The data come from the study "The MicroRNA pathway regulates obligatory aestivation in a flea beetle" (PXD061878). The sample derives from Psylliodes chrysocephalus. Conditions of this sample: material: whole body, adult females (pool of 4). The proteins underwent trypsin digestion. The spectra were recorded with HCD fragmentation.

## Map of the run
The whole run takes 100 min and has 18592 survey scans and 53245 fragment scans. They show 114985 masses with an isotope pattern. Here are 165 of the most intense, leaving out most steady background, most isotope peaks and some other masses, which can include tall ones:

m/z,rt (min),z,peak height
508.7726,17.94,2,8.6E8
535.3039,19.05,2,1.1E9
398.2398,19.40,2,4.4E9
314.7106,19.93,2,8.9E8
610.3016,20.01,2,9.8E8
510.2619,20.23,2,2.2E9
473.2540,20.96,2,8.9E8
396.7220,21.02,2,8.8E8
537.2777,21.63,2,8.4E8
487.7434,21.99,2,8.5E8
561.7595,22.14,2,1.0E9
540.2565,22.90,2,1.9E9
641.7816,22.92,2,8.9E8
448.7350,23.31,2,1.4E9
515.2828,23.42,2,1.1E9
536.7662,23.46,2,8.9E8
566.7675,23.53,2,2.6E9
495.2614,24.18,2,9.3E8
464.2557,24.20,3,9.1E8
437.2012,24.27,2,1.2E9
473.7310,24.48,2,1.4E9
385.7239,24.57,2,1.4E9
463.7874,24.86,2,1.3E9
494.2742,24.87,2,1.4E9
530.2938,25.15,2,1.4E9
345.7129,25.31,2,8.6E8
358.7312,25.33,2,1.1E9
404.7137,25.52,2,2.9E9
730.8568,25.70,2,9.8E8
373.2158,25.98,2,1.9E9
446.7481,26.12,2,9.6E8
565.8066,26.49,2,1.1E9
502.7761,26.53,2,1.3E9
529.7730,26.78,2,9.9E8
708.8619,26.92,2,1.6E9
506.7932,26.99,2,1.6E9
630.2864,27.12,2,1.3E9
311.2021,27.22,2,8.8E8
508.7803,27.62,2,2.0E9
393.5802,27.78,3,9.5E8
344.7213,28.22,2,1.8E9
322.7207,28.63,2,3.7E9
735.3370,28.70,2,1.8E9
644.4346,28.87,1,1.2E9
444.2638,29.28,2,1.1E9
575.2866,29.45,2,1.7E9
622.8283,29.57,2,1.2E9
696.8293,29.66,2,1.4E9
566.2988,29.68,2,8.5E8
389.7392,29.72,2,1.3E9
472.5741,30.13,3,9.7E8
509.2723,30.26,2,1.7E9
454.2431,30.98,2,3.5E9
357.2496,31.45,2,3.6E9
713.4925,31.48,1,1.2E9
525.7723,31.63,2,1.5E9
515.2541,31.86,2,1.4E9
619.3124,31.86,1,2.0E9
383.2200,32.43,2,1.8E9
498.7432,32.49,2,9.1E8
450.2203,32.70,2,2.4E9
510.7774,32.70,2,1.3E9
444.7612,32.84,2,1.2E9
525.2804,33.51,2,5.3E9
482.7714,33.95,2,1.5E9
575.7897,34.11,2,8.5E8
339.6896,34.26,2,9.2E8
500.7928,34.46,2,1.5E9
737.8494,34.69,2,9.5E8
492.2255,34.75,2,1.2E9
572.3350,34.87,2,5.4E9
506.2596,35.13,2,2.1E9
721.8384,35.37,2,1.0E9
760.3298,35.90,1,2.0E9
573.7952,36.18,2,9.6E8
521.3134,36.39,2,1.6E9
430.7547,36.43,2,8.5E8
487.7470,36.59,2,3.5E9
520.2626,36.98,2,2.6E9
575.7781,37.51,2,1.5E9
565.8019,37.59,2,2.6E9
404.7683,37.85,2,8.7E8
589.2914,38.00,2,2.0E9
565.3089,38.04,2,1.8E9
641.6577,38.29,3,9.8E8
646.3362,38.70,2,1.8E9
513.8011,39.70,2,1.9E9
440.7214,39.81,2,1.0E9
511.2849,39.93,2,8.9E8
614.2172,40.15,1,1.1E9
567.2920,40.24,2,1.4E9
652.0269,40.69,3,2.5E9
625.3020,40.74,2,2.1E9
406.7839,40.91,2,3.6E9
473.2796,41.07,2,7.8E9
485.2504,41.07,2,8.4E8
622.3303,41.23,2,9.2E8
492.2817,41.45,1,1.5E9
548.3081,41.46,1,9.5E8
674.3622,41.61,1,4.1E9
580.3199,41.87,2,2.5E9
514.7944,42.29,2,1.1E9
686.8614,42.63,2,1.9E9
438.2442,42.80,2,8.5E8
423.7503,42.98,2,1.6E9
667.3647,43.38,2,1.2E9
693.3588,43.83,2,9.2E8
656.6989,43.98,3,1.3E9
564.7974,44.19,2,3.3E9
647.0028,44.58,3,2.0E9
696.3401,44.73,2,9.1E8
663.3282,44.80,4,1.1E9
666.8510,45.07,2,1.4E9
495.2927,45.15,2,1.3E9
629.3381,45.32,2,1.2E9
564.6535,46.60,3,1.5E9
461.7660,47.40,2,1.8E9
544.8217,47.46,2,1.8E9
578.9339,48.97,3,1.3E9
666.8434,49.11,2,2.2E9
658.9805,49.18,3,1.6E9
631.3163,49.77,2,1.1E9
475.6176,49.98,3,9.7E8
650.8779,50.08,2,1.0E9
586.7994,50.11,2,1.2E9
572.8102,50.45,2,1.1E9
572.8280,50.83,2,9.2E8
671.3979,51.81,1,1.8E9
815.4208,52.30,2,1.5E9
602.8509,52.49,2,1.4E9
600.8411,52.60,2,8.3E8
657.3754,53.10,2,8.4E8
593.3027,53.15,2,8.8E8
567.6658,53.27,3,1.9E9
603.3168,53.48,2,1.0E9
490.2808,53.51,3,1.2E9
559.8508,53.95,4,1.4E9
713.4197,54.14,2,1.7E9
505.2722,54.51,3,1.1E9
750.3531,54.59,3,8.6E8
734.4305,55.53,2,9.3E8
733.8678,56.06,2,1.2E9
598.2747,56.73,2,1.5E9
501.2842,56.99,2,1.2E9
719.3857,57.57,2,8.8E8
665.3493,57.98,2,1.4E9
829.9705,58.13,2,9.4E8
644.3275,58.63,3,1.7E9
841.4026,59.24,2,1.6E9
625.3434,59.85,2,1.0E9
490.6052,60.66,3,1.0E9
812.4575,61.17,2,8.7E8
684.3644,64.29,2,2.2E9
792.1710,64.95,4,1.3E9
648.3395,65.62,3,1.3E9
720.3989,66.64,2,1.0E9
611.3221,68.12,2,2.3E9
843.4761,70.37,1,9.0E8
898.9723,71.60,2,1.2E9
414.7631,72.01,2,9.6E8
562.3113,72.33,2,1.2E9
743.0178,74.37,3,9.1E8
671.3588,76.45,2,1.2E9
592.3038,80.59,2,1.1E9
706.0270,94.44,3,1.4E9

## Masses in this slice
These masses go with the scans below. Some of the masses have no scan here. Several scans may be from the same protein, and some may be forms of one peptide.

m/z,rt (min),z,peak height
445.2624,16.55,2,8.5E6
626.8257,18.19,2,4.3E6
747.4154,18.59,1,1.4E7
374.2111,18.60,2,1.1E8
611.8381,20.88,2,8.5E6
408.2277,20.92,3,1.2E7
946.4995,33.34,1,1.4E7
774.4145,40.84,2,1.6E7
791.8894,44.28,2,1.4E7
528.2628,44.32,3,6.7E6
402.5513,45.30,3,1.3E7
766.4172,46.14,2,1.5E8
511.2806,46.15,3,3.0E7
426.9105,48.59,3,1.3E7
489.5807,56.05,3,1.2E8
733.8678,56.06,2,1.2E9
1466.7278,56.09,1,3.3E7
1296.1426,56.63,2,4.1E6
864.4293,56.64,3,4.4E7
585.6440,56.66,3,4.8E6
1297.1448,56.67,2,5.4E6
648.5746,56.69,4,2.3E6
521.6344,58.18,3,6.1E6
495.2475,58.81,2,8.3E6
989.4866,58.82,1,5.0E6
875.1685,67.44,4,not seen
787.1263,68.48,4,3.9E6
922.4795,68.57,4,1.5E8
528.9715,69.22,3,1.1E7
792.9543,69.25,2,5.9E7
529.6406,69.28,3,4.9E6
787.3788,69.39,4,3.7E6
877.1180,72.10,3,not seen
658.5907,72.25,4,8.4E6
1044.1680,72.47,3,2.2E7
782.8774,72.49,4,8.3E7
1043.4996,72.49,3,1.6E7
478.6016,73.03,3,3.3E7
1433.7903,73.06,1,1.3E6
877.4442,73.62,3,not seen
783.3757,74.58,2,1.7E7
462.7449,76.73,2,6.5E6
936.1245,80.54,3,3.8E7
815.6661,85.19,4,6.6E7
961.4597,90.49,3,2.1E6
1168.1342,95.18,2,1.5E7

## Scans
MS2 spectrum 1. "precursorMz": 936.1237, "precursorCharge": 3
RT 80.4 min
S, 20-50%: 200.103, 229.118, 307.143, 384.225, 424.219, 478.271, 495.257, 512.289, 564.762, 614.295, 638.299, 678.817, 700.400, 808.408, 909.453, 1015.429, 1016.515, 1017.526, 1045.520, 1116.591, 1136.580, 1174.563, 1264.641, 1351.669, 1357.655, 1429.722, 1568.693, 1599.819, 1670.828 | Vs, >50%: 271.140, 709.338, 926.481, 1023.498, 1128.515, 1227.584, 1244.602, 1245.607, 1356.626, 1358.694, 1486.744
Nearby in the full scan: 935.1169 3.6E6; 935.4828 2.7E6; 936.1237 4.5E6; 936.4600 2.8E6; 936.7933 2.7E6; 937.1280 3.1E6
Fragment matches:
229.12  int VE
478.27  y4
564.76  b10^2
614.30  b11^2
638.30  y5
678.82  b12^2
709.34  y6
808.41  y7
909.45  y8
1015.43  b9
1023.50  y9
1128.52  b10
1136.58  y10
1227.58  b11
1264.64  y12
1351.67  y13
1356.63  b12
Suggested sequence: FEALAC[Carbamidomethyl]HDAIVEVSGALNTVAC[Carbamidomethyl]SLMK
Probability: 0.99
Source protein: fumarate hydratase (PSYICH_LOCUS5614, A0A9P0GC51)

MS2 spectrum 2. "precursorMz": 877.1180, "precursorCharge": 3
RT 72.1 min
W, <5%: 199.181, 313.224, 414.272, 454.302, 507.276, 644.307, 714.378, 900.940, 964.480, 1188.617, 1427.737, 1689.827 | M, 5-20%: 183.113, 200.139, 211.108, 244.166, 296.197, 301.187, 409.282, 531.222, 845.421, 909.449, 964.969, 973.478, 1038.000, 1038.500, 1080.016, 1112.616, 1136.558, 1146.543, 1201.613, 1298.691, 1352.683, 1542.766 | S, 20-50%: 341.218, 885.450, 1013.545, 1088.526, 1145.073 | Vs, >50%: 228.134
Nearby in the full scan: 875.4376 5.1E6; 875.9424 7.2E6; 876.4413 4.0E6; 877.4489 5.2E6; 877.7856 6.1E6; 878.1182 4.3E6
Fragment matches:
200.14  a2
211.11  b2-17
228.13  b2
244.17  y2
301.19  y3
313.22  a3
341.22  b3
414.27  y4
454.30  b4
507.28  y9^2
714.38  y12^2
845.42  y14^2
885.45  y8
900.94  y15-17^2
909.45  y15^2
964.48  y16-18^2
964.97  y16-17^2
973.48  y16^2
1013.55  y9
1038.00  y17^2
1038.50  y17^2 iso1
1080.02  y18-17^2
1088.53  y18^2
1112.62  y10
1136.56  y19-17^2
1145.07  y19^2
1201.61  y20^2
1298.69  y11
1427.74  y12
1542.77  y13
1689.83  y14
Suggested sequence: LNILTEQQFDEWVKPENMLGPK
Probability: 0.99
Source protein: fumarate hydratase (PSYICH_LOCUS5614, A0A9P0GC51)

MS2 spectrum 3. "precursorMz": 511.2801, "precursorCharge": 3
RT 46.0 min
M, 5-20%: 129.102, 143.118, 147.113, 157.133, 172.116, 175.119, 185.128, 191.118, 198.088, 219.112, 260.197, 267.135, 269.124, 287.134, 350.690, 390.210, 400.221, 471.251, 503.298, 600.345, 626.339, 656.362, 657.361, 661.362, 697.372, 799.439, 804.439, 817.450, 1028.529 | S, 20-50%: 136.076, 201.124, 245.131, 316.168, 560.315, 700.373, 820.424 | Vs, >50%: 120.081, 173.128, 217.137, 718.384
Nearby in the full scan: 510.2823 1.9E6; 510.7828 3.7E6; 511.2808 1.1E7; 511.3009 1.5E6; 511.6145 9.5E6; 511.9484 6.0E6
Fragment matches:
157.13  int LA-28
175.12  y1
185.13  int LA
217.14  a2
245.13  b2
287.13  int GGTA
316.17  b3
350.69  y7-18^2
390.21  y3
400.22  y8-18^2
503.30  y4
560.32  y5
626.34  b7-18
661.36  y6
697.37  b8-18
700.37  y7-18
718.38  y7
799.44  y8-18
817.45  y8
Suggested sequence: MLALGGTAVGTGLNTR
Probability: 0.99
Source protein: fumarate hydratase (PSYICH_LOCUS5614, A0A9P0GC51)

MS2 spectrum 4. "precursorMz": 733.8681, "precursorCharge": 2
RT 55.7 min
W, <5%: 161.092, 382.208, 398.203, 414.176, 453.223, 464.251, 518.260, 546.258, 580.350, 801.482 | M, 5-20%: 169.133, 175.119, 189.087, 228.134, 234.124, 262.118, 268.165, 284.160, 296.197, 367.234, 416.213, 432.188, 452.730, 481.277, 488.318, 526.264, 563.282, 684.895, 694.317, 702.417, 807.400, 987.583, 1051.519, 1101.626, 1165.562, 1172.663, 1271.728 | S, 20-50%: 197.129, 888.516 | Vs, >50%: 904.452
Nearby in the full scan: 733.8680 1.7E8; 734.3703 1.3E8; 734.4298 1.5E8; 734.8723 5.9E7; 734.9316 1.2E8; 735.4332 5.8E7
Fragment matches:
161.09  a2
175.12  y1
189.09  b2
228.13  int IN
234.12  int NF-28
262.12  int NF
268.17  int PIG
284.16  b3-18
398.20  b4-18
416.21  b4
452.73  y8^2
526.26  y9^2
546.26  b5-17
563.28  b5
694.32  y6
807.40  y7
904.45  y8
1051.52  y9
1165.56  y10
Suggested sequence: STINFPIGGEFER
Probability: 0.99
Source protein: fumarate hydratase (PSYICH_LOCUS5614, A0A9P0GC51)

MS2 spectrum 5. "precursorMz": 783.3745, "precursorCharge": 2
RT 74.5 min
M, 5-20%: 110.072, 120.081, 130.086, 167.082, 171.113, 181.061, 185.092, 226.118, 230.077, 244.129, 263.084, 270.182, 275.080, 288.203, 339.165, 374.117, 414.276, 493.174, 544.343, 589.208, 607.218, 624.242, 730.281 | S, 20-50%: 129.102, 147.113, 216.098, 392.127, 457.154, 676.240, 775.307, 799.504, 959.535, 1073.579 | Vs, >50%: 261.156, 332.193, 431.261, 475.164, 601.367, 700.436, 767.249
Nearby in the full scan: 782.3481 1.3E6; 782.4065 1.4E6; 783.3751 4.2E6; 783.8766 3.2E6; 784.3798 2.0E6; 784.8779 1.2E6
Fragment matches:
120.08  F immonium
129.10  y1-18
130.09  y1-17
147.11  y1
171.11  int GI
216.10  int TN
244.13  y2-17
261.16  y2
263.08  a2
270.18  int VGI
275.08  int NC[Carbamidomethyl]
332.19  y3
374.12  b3-18
392.13  b3
431.26  y4
475.16  b4-18
493.17  b4
544.34  y5
589.21  b5-18
601.37  y6
607.22  b5
700.44  y7
767.25  b6
799.50  y8
959.54  y9
1073.58  y10
Suggested sequence: C[Pyro-carbamidomethyl]FTTNC[Carbamidomethyl]VVGIVANK
Probability: 0.70
Source protein: fumarate hydratase (PSYICH_LOCUS5614, A0A9P0GC51), if the peptide is right

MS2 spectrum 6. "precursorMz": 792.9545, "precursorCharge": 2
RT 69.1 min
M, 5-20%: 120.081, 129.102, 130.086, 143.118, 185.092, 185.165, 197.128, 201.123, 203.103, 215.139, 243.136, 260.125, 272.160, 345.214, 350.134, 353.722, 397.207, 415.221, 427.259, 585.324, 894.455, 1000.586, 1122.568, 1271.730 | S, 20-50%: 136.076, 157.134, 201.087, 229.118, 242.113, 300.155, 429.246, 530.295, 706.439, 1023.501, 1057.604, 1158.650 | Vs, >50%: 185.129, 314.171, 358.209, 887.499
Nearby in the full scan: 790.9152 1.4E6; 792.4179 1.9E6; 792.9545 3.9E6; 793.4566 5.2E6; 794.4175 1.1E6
Fragment matches:
120.08  F immonium
129.10  y1-18
130.09  y1-17
157.13  a2
185.13  b2
197.13  int LT-18
201.09  int AE
215.14  int LT
243.14  int EL
272.16  int LTG
314.17  b3
358.21  y3
415.22  int AELT
427.26  b4
429.25  y4
530.30  y5
585.32  b6
887.50  y8
1000.59  y9
1057.60  y10
1158.65  y11
1271.73  y12
Suggested sequence: IAELTGLPFITAPNK
Probability: 0.99
Source protein: fumarate hydratase (PSYICH_LOCUS5614, A0A9P0GC51)
Probably mixed in: LDAYVEAEAFLESK (2+), giving b2 229.12, b3 300.16, y8 894.46, y9 1023.50, y10 1122.57

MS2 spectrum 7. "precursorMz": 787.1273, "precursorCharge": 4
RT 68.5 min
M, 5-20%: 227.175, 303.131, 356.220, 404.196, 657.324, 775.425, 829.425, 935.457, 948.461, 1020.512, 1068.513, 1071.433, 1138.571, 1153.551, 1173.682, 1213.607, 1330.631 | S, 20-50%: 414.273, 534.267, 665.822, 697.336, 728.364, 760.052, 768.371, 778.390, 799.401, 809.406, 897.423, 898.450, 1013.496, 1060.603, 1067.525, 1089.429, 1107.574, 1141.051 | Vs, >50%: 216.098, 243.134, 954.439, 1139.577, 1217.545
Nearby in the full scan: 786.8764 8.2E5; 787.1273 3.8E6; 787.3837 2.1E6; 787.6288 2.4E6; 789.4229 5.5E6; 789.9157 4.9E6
Fragment matches:
216.10  b2
303.13  b3
414.27  y4
760.05  y21^3
829.43  y15^2
1107.57  y21-64^2
1139.58  y21^2
Suggested sequence: SQSSNDTFPAAMHIATAMEIEHTLM[Oxidation]PGLK at M+1
Probability: 0.30
Also possible: SQSSNDTFPAAMHIATAM[Oxidation]EIEHTLMPGLK at M+1 - 0.25
Source protein: fumarate hydratase (PSYICH_LOCUS5614, A0A9P0GC51), if the peptide is right

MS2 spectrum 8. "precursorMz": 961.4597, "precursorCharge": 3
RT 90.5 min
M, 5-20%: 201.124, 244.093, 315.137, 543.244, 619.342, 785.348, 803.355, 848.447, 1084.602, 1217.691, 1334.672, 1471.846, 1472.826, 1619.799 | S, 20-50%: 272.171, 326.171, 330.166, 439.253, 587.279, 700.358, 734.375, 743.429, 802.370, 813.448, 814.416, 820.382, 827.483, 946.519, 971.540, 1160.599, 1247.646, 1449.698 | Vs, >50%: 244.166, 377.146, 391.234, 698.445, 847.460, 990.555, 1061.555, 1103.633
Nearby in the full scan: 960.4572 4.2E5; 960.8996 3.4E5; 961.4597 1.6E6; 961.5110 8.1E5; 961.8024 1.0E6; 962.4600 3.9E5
Fragment matches:
244.17  y2
377.15  b3
391.23  y3
619.34  y5
734.38  y6
802.37  b8-18
803.36  b8-17
820.38  b8
847.46  y7
946.52  y8
1061.56  y9
1160.60  y10
1247.65  y11
1334.67  y12
1449.70  y13
1619.80  y15
Suggested sequence: FNDLGSSVWQEGLDSSVDVLDEVFPK
Probability: 0.99
Source protein: Innexin (inx, A0A9P0D474)

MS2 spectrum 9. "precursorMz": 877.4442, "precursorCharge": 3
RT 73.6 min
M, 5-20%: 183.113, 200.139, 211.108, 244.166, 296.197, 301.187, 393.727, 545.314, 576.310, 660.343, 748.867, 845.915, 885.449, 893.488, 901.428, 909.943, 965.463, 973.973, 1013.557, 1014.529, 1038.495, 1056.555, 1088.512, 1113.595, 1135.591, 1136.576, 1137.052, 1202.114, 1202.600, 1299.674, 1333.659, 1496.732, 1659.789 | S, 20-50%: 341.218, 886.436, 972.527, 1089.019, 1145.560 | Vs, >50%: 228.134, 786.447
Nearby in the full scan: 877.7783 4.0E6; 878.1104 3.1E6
Against scan 2, the neutral mass is about 0.98 Da heavier. Shared peaks include scan 2's b2, b3, y2 and y3. Shifted by that mass, divided by the ion's charge: scan 2's y8 to 886.44, y9 to 1014.53, y10 to 1113.60, y11 to 1299.67, y14^2 to 845.92.
Fragment matches:
200.14  a2
211.11  b2-17
228.13  b2
244.17  y2
301.19  y3
341.22  b3
545.31  y5
660.34  y6
845.92  y14^2
886.44  y8
901.43  y15-17^2
909.94  y15^2
965.46  y16-17^2
973.97  y16^2
1014.53  y9
1038.50  y17^2
1089.02  y18^2
1113.60  y10
1137.05  y19-17^2
1145.56  y19^2
1202.11  y20^2
1202.60  b10
1299.67  y11
Suggested sequence: LNILTEQQFDEWVKPEN[Deamidated]MLGPK
Probability: 0.99
Source protein: fumarate hydratase (PSYICH_LOCUS5614, A0A9P0GC51)

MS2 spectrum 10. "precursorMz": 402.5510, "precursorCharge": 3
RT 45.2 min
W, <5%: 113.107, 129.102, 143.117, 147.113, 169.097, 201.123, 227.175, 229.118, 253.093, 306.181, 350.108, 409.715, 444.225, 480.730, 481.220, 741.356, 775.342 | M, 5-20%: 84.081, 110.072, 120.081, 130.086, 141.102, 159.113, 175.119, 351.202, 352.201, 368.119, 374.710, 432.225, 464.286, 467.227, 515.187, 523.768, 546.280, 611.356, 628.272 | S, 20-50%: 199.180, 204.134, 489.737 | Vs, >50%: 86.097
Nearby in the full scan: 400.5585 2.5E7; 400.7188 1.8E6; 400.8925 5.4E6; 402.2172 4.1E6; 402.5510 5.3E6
Fragment matches:
84.08  K-17 immonium
86.10  L/I immonium
110.07  H immonium
120.08  F immonium
129.10  y1-18
130.09  y1-17
147.11  y1
229.12  b3^2
351.20  y3
464.29  y4
Suggested sequence: YHREVGLGFK
Probability: 0.50
Source protein: Small ribosomal subunit protein uS17 (PSYICH_LOCUS15155, A0A9P0DEX2), if the peptide is right

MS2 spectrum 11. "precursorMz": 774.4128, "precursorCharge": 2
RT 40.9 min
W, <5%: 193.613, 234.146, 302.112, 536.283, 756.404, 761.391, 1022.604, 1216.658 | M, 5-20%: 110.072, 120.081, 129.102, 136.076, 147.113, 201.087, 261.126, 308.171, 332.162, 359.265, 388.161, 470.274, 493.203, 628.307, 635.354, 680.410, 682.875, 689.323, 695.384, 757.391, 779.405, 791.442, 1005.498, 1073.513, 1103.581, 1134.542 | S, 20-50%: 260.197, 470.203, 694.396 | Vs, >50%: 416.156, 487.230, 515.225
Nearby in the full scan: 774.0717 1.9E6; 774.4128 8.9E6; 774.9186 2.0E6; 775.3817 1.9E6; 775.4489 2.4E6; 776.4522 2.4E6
Fragment matches:
261.13  b2
332.16  b3
635.35  y14-18^2
1103.58  y12
1216.66  y13
Suggested sequence: M[Oxidation]LALGGTAVGTGLNTR
Probability: 0.60
Source protein: fumarate hydratase (PSYICH_LOCUS5614, A0A9P0GC51), if the peptide is right

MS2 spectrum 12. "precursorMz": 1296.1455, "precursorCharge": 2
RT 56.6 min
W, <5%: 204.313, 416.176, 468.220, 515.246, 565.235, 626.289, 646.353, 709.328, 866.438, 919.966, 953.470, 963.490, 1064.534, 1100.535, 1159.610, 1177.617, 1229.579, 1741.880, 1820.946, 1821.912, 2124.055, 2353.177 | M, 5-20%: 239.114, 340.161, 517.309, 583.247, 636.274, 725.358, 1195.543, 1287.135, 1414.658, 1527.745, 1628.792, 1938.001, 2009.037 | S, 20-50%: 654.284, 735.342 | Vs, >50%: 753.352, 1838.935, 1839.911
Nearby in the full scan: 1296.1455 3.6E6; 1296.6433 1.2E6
Fragment matches:
239.11  b2
340.16  b3
416.18  int TQDA
468.22  b4
517.31  y4
565.24  b5-18
583.25  b5
626.29  a6
636.27  b6-18
646.35  y5
654.28  b6
725.36  a7
735.34  b7-18
753.35  b7
866.44  y7
919.97  y16^2
953.47  y8
963.49  b9
1064.53  b10
1100.54  y9
1159.61  b11-18
1177.62  b11
1229.58  y10
1287.14  precursor-18^2
1414.66  y12
1527.75  y13
1628.79  y14
1741.88  y15
1821.91  y16-17
1838.94  y16
1938.00  y17
2009.04  y18
2124.06  y19
2353.18  y21
Suggested sequence: THTQDAVPLTLGQEFSGYETQIR
Probability: 0.99
Source protein: fumarate hydratase (PSYICH_LOCUS5614, A0A9P0GC51)

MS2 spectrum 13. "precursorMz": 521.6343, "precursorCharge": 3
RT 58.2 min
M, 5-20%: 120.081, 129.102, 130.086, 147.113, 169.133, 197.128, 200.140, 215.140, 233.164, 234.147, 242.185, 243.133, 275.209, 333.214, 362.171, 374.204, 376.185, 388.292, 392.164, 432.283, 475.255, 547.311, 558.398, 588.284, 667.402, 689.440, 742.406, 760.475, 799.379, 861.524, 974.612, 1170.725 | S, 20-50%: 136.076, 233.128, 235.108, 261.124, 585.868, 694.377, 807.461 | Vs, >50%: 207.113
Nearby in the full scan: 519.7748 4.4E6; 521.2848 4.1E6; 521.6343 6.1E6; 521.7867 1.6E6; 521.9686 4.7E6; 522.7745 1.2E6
Fragment matches:
129.10  y1-18
130.09  y1-17
136.08  Y immonium
147.11  y1
275.21  y2
388.29  y3
392.16  b3
558.40  y5
585.87  y11^2
588.28  b5
667.40  y12^2
689.44  y6
760.48  y7
861.52  y8
974.61  y9
1170.73  y11
Suggested sequence: MPYPVITAMGILKK at M+1
Probability: 0.99
Source protein: fumarate hydratase (PSYICH_LOCUS5614, A0A9P0GC51)

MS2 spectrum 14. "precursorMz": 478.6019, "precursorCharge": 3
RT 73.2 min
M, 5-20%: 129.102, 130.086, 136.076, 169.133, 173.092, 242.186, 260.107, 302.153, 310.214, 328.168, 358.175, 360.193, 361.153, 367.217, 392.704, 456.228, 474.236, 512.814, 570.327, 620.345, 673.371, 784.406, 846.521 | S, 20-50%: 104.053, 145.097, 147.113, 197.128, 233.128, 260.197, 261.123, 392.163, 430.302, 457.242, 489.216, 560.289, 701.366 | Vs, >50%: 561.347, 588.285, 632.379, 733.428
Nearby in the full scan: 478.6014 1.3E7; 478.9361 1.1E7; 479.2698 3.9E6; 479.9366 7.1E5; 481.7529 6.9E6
Fragment matches:
104.05  M immonium
129.10  y1-18
130.09  y1-17
136.08  Y immonium
145.10  int TA-28
147.11  y1
169.13  int PV-28
173.09  int TA
197.13  int PV
233.13  int PY-28
242.19  y2-18
260.11  int AMG
260.20  y2
261.12  int PY
302.15  int MGI
310.21  int PVI
358.18  int PYP
360.19  int YPV
361.15  int TAMG
367.22  y7^2
392.16  b3
430.30  y4
457.24  int PYPV
489.22  b4
512.81  y10-18^2
560.29  a5
561.35  y5
570.33  int PYPVI
588.29  b5
632.38  y6
673.37  a6
701.37  b6
733.43  y7
784.41  b7-18
Suggested sequence: MPYPVITAMGILK
Probability: 0.98
Source protein: fumarate hydratase (PSYICH_LOCUS5614, A0A9P0GC51)

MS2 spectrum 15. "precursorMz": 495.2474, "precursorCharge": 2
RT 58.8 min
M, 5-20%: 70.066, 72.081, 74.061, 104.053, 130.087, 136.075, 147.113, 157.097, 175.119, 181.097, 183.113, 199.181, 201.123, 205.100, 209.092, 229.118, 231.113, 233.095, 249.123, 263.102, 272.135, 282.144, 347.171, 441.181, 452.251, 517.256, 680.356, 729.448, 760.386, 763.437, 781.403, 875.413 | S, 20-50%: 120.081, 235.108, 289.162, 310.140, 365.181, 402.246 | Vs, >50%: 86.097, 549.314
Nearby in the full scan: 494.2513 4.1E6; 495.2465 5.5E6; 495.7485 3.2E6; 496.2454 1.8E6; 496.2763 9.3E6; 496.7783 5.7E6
Fragment matches:
70.07  P immonium
74.06  T immonium
86.10  L/I immonium
104.05  M immonium
120.08  F immonium
175.12  y1
181.10  a2
205.10  int TM-28
209.09  b2
233.10  int TM
272.14  y2-17
282.14  a3
289.16  y2
310.14  b3
402.25  y3
441.18  b4
549.31  y4
680.36  y5
781.40  y6
Suggested sequence: [Gln->pyro-Glu]-QPTMFLNR
Probability: 0.99
Source protein: Small ribosomal subunit protein uS17 (PSYICH_LOCUS15155, A0A9P0DEX2)

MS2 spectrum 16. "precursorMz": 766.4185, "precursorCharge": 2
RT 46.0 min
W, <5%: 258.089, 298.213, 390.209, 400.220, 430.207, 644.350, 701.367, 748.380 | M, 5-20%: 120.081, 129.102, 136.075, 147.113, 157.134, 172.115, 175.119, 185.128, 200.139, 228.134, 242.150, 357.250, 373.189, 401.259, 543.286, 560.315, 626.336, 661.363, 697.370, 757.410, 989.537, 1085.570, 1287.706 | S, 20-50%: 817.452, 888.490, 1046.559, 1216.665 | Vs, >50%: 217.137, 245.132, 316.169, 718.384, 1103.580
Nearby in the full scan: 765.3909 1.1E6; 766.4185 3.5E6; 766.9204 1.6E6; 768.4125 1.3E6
The same neutral mass as scan 3, in a different charge state and at about the same time. Recurring here: scan 3's b2, b3, y1, y3, y5, y6, y7 and y8.
Fragment matches:
157.13  int LA-28
175.12  y1
185.13  int LA
200.14  int LN-28
217.14  a2
228.13  int LN
242.15  int ALG
245.13  b2
298.21  int LAL
316.17  b3
390.21  y3
400.22  y8-18^2
560.32  y5
626.34  b7-18
661.36  y6
697.37  b8-18
718.38  y7
757.41  precursor-18^2
817.45  y8
888.49  y9
989.54  y10
1046.56  y11
1085.57  y12-18
1103.58  y12
1216.67  y13
1287.71  y14
Suggested sequence: MLALGGTAVGTGLNTR
Probability: 0.99
Source protein: fumarate hydratase (PSYICH_LOCUS5614, A0A9P0GC51)

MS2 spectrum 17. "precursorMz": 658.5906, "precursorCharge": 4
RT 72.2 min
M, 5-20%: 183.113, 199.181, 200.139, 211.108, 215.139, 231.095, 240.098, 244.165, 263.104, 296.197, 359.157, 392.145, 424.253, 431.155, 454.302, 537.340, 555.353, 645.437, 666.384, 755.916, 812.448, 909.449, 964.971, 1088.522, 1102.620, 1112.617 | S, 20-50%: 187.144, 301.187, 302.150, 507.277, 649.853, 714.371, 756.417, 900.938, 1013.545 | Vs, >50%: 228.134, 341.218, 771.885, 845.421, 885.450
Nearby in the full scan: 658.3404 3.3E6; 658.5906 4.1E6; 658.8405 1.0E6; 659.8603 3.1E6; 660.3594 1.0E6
Fragment matches:
187.14  int LT-28
200.14  a2
211.11  b2-17
215.14  int LT
228.13  b2
244.17  y2
263.10  int FD
301.19  y3
341.22  b3
359.16  int TEQ
392.15  int FDE
431.16  int DEW
454.30  b4
507.28  y9^2
537.34  b5-18
555.35  b5
649.85  y11^2
666.38  b6-18
714.37  y12^2
771.89  y13^2
812.45  b7
845.42  y14^2
885.45  y8
900.94  y15-17^2
909.45  y15^2
964.97  y16-17^2
1013.55  y9
1088.52  y18^2
1112.62  y10
Suggested sequence: LNILTEQQFDEWVKPENMLGPK at M+2
Probability: 0.99
Source protein: fumarate hydratase (PSYICH_LOCUS5614, A0A9P0GC51)

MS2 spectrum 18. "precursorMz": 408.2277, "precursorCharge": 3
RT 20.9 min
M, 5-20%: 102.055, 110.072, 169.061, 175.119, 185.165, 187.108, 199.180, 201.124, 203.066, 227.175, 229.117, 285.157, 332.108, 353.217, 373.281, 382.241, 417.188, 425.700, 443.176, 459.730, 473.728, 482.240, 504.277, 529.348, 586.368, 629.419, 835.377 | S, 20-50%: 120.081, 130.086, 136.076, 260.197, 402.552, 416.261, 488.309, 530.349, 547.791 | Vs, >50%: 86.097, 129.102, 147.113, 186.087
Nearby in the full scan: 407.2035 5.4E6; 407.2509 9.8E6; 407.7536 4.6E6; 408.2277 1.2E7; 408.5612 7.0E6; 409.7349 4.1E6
Fragment matches:
86.10  L/I immonium
102.06  E immonium
120.08  F immonium
129.10  y1-18
130.09  y1-17
147.11  y1
199.18  int II-28
201.12  int DI-28
203.07  int SD
227.18  int II
229.12  int DI
260.20  y2
332.11  int SDE
373.28  y3
382.24  y6^2
402.55  precursor-17^3
417.19  b7-17^2
425.70  b7^2
443.18  b4-17
473.73  b8-17^2
482.24  b8^2
488.31  y4
504.28  y8^2
547.79  y9^2
Suggested sequence: KSDEFKDIIK
Probability: 0.99
Source protein: fumarate hydratase (PSYICH_LOCUS5614, A0A9P0GC51)

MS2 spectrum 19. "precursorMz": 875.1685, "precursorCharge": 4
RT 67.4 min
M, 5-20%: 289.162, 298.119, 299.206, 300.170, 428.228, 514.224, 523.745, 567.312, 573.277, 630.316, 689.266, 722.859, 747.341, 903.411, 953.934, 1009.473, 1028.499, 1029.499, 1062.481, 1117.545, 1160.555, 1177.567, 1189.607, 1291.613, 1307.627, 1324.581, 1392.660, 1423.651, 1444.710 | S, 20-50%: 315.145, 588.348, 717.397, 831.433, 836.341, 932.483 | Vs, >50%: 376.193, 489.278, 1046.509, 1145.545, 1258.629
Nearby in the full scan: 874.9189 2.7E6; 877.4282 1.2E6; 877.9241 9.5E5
Fragment matches:
289.16  y2
300.17  int IW
315.15  int WQ
376.19  y3
428.23  int IWQ
489.28  y4
523.75  b8^2
573.28  b9^2
588.35  y5
689.27  b5
722.86  b11^2
831.43  y7
836.34  b6
1117.55  a9
1145.55  b9
1258.63  b10
1444.71  b11
Suggested sequence: LYC[Carbamidomethyl]DHFPLVIWQTGSGTQTNM[Oxidation]NSNEVISNR
Probability: 0.90
Source protein: fumarate hydratase (PSYICH_LOCUS5614, A0A9P0GC51)

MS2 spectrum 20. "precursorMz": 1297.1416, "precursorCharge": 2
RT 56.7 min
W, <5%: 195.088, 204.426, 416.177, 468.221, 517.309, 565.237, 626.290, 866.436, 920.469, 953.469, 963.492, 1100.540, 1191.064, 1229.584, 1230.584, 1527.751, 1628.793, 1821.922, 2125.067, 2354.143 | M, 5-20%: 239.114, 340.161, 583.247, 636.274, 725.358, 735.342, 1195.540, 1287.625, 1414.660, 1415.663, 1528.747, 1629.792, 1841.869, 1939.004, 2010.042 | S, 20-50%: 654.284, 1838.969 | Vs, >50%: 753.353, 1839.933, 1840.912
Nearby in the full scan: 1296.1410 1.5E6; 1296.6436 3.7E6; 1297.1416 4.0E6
Fragment matches:
239.11  b2
340.16  b3
416.18  int TQDA
468.22  b4
517.31  y4
565.24  b5-18
583.25  b5
626.29  a6
636.27  b6-18
654.28  b6
725.36  a7
735.34  b7-18
753.35  b7
866.44  y7
920.47  y16^2
953.47  y8
963.49  b9
1100.54  y9
1229.58  y10
1230.58  y10 iso1
1287.63  precursor-18^2
1415.66  y12
1528.75  y13
1629.79  y14
1821.92  y16-18
1839.93  y16
1939.00  y17
2010.04  y18
2125.07  y19
2354.14  y21
Suggested sequence: THTQDAVPLTLGQ[Deamidated]EFSGYETQIR at M+1
Probability: 0.90
Source protein: fumarate hydratase (PSYICH_LOCUS5614, A0A9P0GC51)

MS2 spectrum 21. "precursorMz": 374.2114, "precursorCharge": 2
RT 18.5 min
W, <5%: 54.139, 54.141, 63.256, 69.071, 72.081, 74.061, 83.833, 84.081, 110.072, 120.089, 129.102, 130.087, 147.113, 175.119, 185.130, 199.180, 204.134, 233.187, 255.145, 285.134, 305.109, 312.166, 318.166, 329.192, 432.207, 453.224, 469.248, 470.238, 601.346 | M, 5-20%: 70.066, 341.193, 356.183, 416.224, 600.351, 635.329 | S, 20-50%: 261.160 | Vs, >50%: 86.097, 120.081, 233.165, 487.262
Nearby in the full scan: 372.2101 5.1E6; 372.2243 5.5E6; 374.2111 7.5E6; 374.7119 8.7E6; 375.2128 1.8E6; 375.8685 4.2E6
Fragment matches:
70.07  P immonium
86.10  L/I immonium
120.08  F immonium
175.12  y1
185.13  int LA
233.17  a2
255.15  y2-17
261.16  b2
312.17  y3-17
329.19  y3
416.22  y4
469.25  y5-18
470.24  y5-17
487.26  y5
600.35  y6
Suggested sequence: FLASGPR
Probability: 0.99
Source protein: fumarate hydratase (PSYICH_LOCUS5614, A0A9P0GC51)

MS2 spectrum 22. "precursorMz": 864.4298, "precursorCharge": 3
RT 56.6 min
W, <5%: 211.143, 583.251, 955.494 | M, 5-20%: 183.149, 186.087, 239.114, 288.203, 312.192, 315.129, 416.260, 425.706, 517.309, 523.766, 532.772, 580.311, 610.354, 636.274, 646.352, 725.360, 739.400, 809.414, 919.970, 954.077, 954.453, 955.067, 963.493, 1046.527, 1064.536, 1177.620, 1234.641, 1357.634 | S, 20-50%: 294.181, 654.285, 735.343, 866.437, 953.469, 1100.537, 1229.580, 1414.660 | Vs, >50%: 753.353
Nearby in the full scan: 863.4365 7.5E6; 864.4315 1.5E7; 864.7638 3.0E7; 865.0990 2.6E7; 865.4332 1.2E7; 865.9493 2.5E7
The same neutral mass as scan 12, at another charge and at about the same time. The peaks in common include that scan's y4, y5, y7, y8, y9, y10, y12 and y16^2.
Fragment matches:
183.15  int PL-28
186.09  int GQ
211.14  int PL
239.11  b2
288.20  y2
294.18  int PLT-18
312.19  int PLT
315.13  int QDA
416.26  y3
425.71  b8^2
517.31  y4
523.77  b10-18^2
532.77  b10^2
580.31  b11-18^2
583.25  b5
610.35  int PLTLGQ
636.27  b6-18
646.35  y5
654.29  b6
725.36  a7
735.34  b7-18
753.35  b7
809.41  y6
866.44  y7
919.97  y16^2
953.47  y8
963.49  b9
1046.53  b10-18
1064.54  b10
1100.54  y9
1177.62  b11
1229.58  y10
1234.64  b12
1357.63  y11
1414.66  y12
Suggested sequence: THTQDAVPLTLGQEFSGYETQIR
Probability: 0.99
Source protein: fumarate hydratase (PSYICH_LOCUS5614, A0A9P0GC51)

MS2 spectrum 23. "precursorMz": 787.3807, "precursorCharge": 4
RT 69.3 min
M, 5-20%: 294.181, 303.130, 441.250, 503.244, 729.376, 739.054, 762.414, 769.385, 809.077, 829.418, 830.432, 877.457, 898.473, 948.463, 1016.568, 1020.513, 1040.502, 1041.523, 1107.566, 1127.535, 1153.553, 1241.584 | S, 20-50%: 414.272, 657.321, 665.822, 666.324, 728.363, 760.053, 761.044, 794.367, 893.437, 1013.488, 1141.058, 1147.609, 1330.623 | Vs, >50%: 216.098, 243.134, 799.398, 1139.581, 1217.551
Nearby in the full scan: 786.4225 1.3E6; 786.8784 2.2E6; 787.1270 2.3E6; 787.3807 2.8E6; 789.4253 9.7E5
Fragment matches:
216.10  b2
303.13  b3
414.27  y4
760.05  y21^3
809.08  y22^3
829.42  y15^2
877.46  y16-17^2
1139.58  y21^2
Suggested sequence: SQSSNDTFPAAMHIATAM[Oxidation]EIEHTLMPGLK at M+2
Probability: 0.30
Also possible: SQSSNDTFPAAMHIATAMEIEHTLM[Oxidation]PGLK at M+2 - 0.30
Source protein: fumarate hydratase (PSYICH_LOCUS5614, A0A9P0GC51), if the peptide is right

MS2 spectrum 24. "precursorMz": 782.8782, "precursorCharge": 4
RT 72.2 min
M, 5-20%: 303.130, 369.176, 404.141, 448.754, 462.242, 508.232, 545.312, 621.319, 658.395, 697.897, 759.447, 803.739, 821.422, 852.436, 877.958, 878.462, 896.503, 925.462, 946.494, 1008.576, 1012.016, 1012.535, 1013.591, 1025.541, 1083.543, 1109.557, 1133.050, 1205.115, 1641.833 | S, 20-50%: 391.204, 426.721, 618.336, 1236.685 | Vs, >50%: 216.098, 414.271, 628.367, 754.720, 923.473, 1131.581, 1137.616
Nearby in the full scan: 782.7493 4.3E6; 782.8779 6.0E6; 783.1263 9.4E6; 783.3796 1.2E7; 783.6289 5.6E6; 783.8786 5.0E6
Fragment matches:
216.10  b2
303.13  b3
404.14  int SSND
414.27  y4
448.75  y8^2
508.23  int PAAMH
545.31  y5
621.32  int PAAMHI
658.40  y6
754.72  y21^3
759.45  y7
803.74  y22^3
821.42  y15^2
877.96  y16^2
878.46  y16^2 iso1
896.50  y8
946.49  y17^2
1012.02  y18^2
1025.54  y9
1131.58  y21^2
1205.12  y22^2
1641.83  y15
Suggested sequence: SQSSNDTFPAAMHIATAMEIEHTLMPGLK
Probability: 0.99
Source protein: fumarate hydratase (PSYICH_LOCUS5614, A0A9P0GC51)

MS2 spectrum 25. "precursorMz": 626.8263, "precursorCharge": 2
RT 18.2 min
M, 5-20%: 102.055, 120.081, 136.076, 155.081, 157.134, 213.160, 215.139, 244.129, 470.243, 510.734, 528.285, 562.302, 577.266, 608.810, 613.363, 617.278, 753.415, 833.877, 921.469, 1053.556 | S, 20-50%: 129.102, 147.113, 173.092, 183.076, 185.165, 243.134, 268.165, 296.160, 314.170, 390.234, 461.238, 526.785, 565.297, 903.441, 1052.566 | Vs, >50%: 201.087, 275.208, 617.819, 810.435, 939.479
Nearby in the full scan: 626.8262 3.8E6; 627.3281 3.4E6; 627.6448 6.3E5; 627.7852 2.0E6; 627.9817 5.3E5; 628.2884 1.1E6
Fragment matches:
102.06  a1
129.10  y1-18
136.08  Y immonium
147.11  y1
173.09  a2
183.08  b2-18
201.09  b2
215.14  int IE-28
243.13  int IE
244.13  int DK
275.21  y2
296.16  b3-18
314.17  b3
390.23  y3
461.24  y8-18^2
470.24  y8^2
526.79  y9^2
562.30  y10^2
617.82  precursor-18^2
753.42  y6
810.44  y7
921.47  y8-18
939.48  y8
1052.57  y9
Suggested sequence: EAIEGSYIDKK
Probability: 0.99
Source protein: Small ribosomal subunit protein uS17 (PSYICH_LOCUS15155, A0A9P0DEX2)

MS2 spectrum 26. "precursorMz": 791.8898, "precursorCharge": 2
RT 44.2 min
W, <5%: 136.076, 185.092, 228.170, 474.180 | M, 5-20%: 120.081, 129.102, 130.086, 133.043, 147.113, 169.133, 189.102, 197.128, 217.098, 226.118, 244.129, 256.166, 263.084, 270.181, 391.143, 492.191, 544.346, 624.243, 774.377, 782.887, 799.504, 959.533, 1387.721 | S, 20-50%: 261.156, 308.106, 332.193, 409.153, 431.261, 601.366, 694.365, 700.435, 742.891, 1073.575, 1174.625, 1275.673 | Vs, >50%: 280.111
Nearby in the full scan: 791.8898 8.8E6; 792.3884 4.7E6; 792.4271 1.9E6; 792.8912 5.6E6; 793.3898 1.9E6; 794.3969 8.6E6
Fragment matches:
120.08  F immonium
129.10  y1-18
130.09  y1-17
133.04  a1
147.11  y1
244.13  y2-17
256.17  int VVG
261.16  y2
270.18  int VGI
280.11  a2
308.11  b2
332.19  y3
391.14  b3-18
409.15  b3
431.26  y4
492.19  b4-18
544.35  y5
601.37  y6
624.24  b5
700.44  y7
782.89  precursor-18^2
799.50  y8
959.53  y9
1073.58  y10
1174.63  y11
1275.67  y12
Suggested sequence: C[Carbamidomethyl]FTTNC[Carbamidomethyl]VVGIVANK
Probability: 0.99
Source protein: fumarate hydratase (PSYICH_LOCUS5614, A0A9P0GC51)

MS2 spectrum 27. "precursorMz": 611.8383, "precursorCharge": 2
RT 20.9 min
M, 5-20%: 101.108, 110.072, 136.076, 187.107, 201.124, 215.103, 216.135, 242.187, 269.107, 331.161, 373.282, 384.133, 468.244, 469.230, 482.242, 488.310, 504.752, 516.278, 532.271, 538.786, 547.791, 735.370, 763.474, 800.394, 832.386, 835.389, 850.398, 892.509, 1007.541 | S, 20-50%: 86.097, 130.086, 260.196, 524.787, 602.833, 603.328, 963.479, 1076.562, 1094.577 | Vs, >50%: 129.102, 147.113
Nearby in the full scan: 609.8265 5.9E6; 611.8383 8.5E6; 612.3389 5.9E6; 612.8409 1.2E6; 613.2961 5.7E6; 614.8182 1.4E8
Same neutral mass as scan 18, in a different charge state and at about the same time. The peaks in common include scan 18's b8^2, y1, y2, y3, y4 and y9^2.
Fragment matches:
86.10  L/I immonium
101.11  a1
129.10  y1-18
130.09  y1-17
147.11  y1
216.14  b2
242.19  y2-18
260.20  y2
331.16  b3
373.28  y3
482.24  b8^2
488.31  y4
538.79  b9^2
547.79  y9^2
602.83  precursor-18^2
603.33  precursor-17^2
735.37  b6
763.47  y6
832.39  b7-18
850.40  b7
892.51  y7
963.48  b8
1007.54  y8
1076.56  b9
1094.58  y9
Suggested sequence: KSDEFKDIIK
Probability: 0.99
Source protein: fumarate hydratase (PSYICH_LOCUS5614, A0A9P0GC51)

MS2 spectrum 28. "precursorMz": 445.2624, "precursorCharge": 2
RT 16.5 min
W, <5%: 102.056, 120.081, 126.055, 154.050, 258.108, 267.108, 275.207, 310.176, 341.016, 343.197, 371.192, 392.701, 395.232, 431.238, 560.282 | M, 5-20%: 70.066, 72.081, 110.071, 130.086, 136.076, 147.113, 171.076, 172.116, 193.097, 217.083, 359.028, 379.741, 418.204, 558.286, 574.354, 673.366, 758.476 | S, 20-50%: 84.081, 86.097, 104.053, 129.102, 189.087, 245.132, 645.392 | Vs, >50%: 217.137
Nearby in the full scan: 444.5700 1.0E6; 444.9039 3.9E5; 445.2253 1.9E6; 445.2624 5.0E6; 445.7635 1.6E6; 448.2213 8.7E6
Fragment matches:
84.08  K-17 immonium
86.10  L/I immonium
102.06  E immonium
104.05  M immonium
129.10  y1-18
130.09  y1-17
147.11  y1
217.14  a2
245.13  b2
258.11  int AEG
275.21  y2
371.19  int LAEG
379.74  y7^2
574.35  y5
645.39  y6
758.48  y7
Suggested sequence: MLAEGLKK
Probability: 0.85
Source protein: fumarate hydratase (PSYICH_LOCUS5614, A0A9P0GC51)

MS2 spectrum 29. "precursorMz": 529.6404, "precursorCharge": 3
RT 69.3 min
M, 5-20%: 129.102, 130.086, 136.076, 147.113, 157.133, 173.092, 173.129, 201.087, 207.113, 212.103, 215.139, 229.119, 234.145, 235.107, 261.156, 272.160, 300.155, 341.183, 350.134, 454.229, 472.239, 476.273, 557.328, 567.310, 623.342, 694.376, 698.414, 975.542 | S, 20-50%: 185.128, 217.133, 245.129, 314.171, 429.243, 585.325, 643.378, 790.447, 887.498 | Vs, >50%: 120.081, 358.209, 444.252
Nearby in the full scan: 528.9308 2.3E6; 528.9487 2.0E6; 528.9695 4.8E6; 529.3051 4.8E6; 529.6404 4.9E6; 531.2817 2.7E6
Fragment matches:
120.08  F immonium
129.10  y1-18
130.09  y1-17
147.11  y1
157.13  a2
173.09  int TA
185.13  b2
201.09  int AE
212.10  int PN
215.14  int LT
217.13  int PF-28
245.13  int PF
261.16  y2
272.16  int LTG
314.17  b3
341.18  y3-17
358.21  y3
429.24  y4
444.25  y8^2
557.33  a6
567.31  b6-18
585.33  b6
643.38  y6
698.41  b7
790.45  y7
887.50  y8
Suggested sequence: IAELTGLPFITAPNK at M+2
Probability: 0.99
Source protein: fumarate hydratase (PSYICH_LOCUS5614, A0A9P0GC51)

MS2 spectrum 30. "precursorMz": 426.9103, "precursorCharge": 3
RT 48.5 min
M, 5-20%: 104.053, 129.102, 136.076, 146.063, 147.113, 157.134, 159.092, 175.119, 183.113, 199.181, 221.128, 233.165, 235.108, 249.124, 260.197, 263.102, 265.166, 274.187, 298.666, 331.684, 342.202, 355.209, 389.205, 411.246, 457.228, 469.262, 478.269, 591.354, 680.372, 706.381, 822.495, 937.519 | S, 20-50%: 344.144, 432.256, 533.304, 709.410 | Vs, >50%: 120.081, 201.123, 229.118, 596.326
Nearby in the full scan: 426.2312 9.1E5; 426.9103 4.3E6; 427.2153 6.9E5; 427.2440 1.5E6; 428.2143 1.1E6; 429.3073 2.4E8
Fragment matches:
175.12  y1
201.12  a2
229.12  b2
274.19  y2
298.67  y5^2
342.20  b3
344.14  int DLD
355.21  y6^2
411.25  y3
457.23  b4
469.26  y8^2
596.33  y5
709.41  y6
822.50  y7
937.52  y8
Suggested sequence: LDLDILGQHVR
Probability: 0.99
Source protein: Sodium/calcium exchanger membrane region domain-containing protein (PSYICH_LOCUS14691, A0A9P0DBS3)

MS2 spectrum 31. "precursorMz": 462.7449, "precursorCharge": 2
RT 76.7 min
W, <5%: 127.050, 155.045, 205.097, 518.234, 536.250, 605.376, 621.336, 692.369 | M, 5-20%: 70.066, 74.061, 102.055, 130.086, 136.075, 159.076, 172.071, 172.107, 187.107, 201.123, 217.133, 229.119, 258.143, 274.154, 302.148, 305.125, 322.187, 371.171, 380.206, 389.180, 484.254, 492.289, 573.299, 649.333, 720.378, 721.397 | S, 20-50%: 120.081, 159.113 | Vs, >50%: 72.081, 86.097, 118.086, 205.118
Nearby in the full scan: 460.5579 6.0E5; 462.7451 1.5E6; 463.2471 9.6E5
Fragment matches:
70.07  P immonium
72.08  V immonium
86.10  L/I immonium
118.09  y1
120.08  F immonium
159.08  int AS
187.11  y2-18
201.12  int SL
205.10  int GF
205.12  y2
217.13  a2
258.14  y3-18
274.15  a3
302.15  b3
389.18  int PGFS
518.23  b5-18
536.25  b5
573.30  int PGFSLA
621.34  a6
649.33  b6
720.38  b7
Suggested sequence: FPGFSLASV
Probability: 0.98
Source protein: LanC-like protein 2 (PSYICH_LOCUS15583, A0A9P0DB29)

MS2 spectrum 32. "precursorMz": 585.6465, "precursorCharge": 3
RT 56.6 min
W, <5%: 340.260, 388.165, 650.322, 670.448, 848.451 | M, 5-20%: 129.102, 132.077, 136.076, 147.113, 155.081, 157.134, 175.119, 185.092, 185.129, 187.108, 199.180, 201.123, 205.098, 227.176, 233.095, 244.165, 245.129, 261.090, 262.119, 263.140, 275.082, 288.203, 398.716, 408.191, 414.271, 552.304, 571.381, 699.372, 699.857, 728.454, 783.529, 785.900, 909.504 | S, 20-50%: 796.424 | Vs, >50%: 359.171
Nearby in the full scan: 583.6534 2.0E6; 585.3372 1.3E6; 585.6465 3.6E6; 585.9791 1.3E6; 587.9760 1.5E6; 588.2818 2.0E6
Fragment matches:
129.10  y1-18
147.11  y1
157.13  a2
185.13  b2
414.27  y4
699.86  y12^2
785.90  y14^2
Suggested sequence: IATAMEIEHTLMPGLK
Probability: 0.70
Source protein: fumarate hydratase (PSYICH_LOCUS5614, A0A9P0GC51), if the peptide is right

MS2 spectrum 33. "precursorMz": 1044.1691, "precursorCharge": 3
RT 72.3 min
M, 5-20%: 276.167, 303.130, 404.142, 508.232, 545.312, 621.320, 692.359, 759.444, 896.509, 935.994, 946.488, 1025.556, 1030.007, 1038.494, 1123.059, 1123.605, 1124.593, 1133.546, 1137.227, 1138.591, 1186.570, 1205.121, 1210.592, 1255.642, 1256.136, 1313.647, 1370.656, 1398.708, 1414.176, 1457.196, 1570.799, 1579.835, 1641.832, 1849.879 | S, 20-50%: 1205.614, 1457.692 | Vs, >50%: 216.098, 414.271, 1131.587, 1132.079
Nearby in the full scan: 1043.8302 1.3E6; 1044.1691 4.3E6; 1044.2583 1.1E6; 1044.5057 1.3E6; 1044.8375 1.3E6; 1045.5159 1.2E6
Fragment matches:
216.10  b2
303.13  b3
404.14  int SSND
414.27  y4
508.23  int PAAMH
545.31  y5
621.32  int PAAMHI
759.44  y7
896.51  y8
946.49  y17^2
1025.56  y9
1123.06  y21-17^2
1131.59  y21^2
1132.08  y21^2 iso1
1205.12  y22^2
1205.61  y22^2 iso1
1255.64  y23^2
1256.14  y23^2 iso1
1398.71  y12
1457.20  y27^2
1457.69  y27^2 iso1
1570.80  y14
1641.83  y15
Suggested sequence: SQSSNDTFPAAMHIATAMEIEHTLMPGLK at M+2
Probability: 0.65
Also possible: SQSSN[Deamidated]DTFPAAMHIATAMEIEHTLMPGLK at M+1 - 0.30
Source protein: fumarate hydratase (PSYICH_LOCUS5614, A0A9P0GC51)

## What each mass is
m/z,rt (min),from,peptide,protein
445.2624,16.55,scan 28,MLAEGLKK,fumarate hydratase (A0A9P0GC51)
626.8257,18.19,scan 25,EAIEGSYIDKK,Small ribosomal subunit protein uS17 (A0A9P0DEX2)
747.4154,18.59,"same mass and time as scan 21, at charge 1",FLASGPR,fumarate hydratase (A0A9P0GC51)
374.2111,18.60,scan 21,FLASGPR,fumarate hydratase (A0A9P0GC51)
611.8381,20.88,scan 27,KSDEFKDIIK,fumarate hydratase (A0A9P0GC51)
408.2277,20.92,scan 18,KSDEFKDIIK,fumarate hydratase (A0A9P0GC51)
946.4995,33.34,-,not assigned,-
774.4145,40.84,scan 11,M[Oxidation]LALGGTAVGTGLNTR (uncertain),"fumarate hydratase (A0A9P0GC51), if the peptide is right"
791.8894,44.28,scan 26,C[Carbamidomethyl]FTTNC[Carbamidomethyl]VVGIVANK,fumarate hydratase (A0A9P0GC51)
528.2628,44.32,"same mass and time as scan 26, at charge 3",C[Carbamidomethyl]FTTNC[Carbamidomethyl]VVGIVANK,fumarate hydratase (A0A9P0GC51)
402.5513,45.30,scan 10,YHREVGLGFK (only a guess),"Small ribosomal subunit protein uS17 (A0A9P0DEX2), if the peptide is right"
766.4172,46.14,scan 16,MLALGGTAVGTGLNTR,fumarate hydratase (A0A9P0GC51)
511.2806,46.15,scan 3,MLALGGTAVGTGLNTR,fumarate hydratase (A0A9P0GC51)
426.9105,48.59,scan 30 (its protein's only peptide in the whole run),LDLDILGQHVR,Sodium/calcium exchanger membrane region domain-containing protein (A0A9P0DBS3) (rests on one peptide)
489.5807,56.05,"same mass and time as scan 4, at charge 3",STINFPIGGEFER,fumarate hydratase (A0A9P0GC51)
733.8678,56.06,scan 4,STINFPIGGEFER,fumarate hydratase (A0A9P0GC51)
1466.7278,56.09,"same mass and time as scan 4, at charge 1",STINFPIGGEFER,fumarate hydratase (A0A9P0GC51)
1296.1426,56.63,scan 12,THTQDAVPLTLGQEFSGYETQIR,fumarate hydratase (A0A9P0GC51)
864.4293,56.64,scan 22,THTQDAVPLTLGQEFSGYETQIR,fumarate hydratase (A0A9P0GC51)
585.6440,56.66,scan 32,IATAMEIEHTLMPGLK (uncertain),"fumarate hydratase (A0A9P0GC51), if the peptide is right"
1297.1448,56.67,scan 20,THTQDAVPLTLGQ[Deamidated]EFSGYETQIR at M+1,fumarate hydratase (A0A9P0GC51)
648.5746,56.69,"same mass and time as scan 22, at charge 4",THTQDAVPLTLGQEFSGYETQIR,fumarate hydratase (A0A9P0GC51)
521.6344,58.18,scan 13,MPYPVITAMGILKK at M+1,fumarate hydratase (A0A9P0GC51)
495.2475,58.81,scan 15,[Gln->pyro-Glu]-QPTMFLNR,Small ribosomal subunit protein uS17 (A0A9P0DEX2)
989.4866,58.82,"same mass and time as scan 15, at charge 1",[Gln->pyro-Glu]-QPTMFLNR,Small ribosomal subunit protein uS17 (A0A9P0DEX2)
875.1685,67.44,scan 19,LYC[Carbamidomethyl]DHFPLVIWQTGSGTQTNM[Oxidation]NSNEVISNR,fumarate hydratase (A0A9P0GC51)
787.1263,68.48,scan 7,SQSSNDTFPAAMHIATAMEIEHTLM[Oxidation]PGLK at M+1 (only a guess),"fumarate hydratase (A0A9P0GC51), if the peptide is right"
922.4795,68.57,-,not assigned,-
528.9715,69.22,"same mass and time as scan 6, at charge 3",IAELTGLPFITAPNK,fumarate hydratase (A0A9P0GC51)
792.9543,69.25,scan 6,IAELTGLPFITAPNK,fumarate hydratase (A0A9P0GC51)
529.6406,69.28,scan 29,IAELTGLPFITAPNK at M+2,fumarate hydratase (A0A9P0GC51)
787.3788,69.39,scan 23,SQSSNDTFPAAMHIATAM[Oxidation]EIEHTLMPGLK at M+2 (only a guess),"fumarate hydratase (A0A9P0GC51), if the peptide is right"
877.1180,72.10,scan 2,LNILTEQQFDEWVKPENMLGPK,fumarate hydratase (A0A9P0GC51)
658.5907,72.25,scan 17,LNILTEQQFDEWVKPENMLGPK at M+2,fumarate hydratase (A0A9P0GC51)
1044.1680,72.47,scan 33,SQSSNDTFPAAMHIATAMEIEHTLMPGLK at M+2 (uncertain),fumarate hydratase (A0A9P0GC51)
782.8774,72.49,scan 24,SQSSNDTFPAAMHIATAMEIEHTLMPGLK,fumarate hydratase (A0A9P0GC51)
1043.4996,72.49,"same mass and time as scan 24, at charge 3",SQSSNDTFPAAMHIATAMEIEHTLMPGLK,fumarate hydratase (A0A9P0GC51)
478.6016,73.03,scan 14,MPYPVITAMGILK,fumarate hydratase (A0A9P0GC51)
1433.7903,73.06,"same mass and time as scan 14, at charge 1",MPYPVITAMGILK,fumarate hydratase (A0A9P0GC51)
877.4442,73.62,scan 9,LNILTEQQFDEWVKPEN[Deamidated]MLGPK,fumarate hydratase (A0A9P0GC51)
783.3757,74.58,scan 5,C[Pyro-carbamidomethyl]FTTNC[Carbamidomethyl]VVGIVANK (uncertain),"fumarate hydratase (A0A9P0GC51), if the peptide is right"
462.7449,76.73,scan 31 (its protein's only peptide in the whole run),FPGFSLASV,LanC-like protein 2 (A0A9P0DB29) (rests on one peptide)
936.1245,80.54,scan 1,FEALAC[Carbamidomethyl]HDAIVEVSGALNTVAC[Carbamidomethyl]SLMK,fumarate hydratase (A0A9P0GC51)
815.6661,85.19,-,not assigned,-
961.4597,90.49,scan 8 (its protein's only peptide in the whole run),FNDLGSSVWQEGLDSSVDVLDEVFPK,inx (rests on one peptide)
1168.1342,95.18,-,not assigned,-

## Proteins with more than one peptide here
- Scans 1, 2, 3, 4, 6, 9, 12, 13, 14, 16, 17, 18, 19, 20, 21, 22, 24, 26, 27, 28, 29 and 33: 14 peptides of fumarate hydratase (PSYICH_LOCUS5614, A0A9P0GC51). These scans cover residues 66-92, 123-152, 176-222, 226-248, 263-278, 289-329, 336-342, 421-434 and 481-502 of its 502 residues. Scans 5, 7, 11, 23 and 32 may belong here too.
- Scans 15 and 25: 2 peptides of Small ribosomal subunit protein uS17 (PSYICH_LOCUS15155, A0A9P0DEX2). These scans cover residues 12-19 and 46-56 of its 155 residues. Scan 10 may belong here too.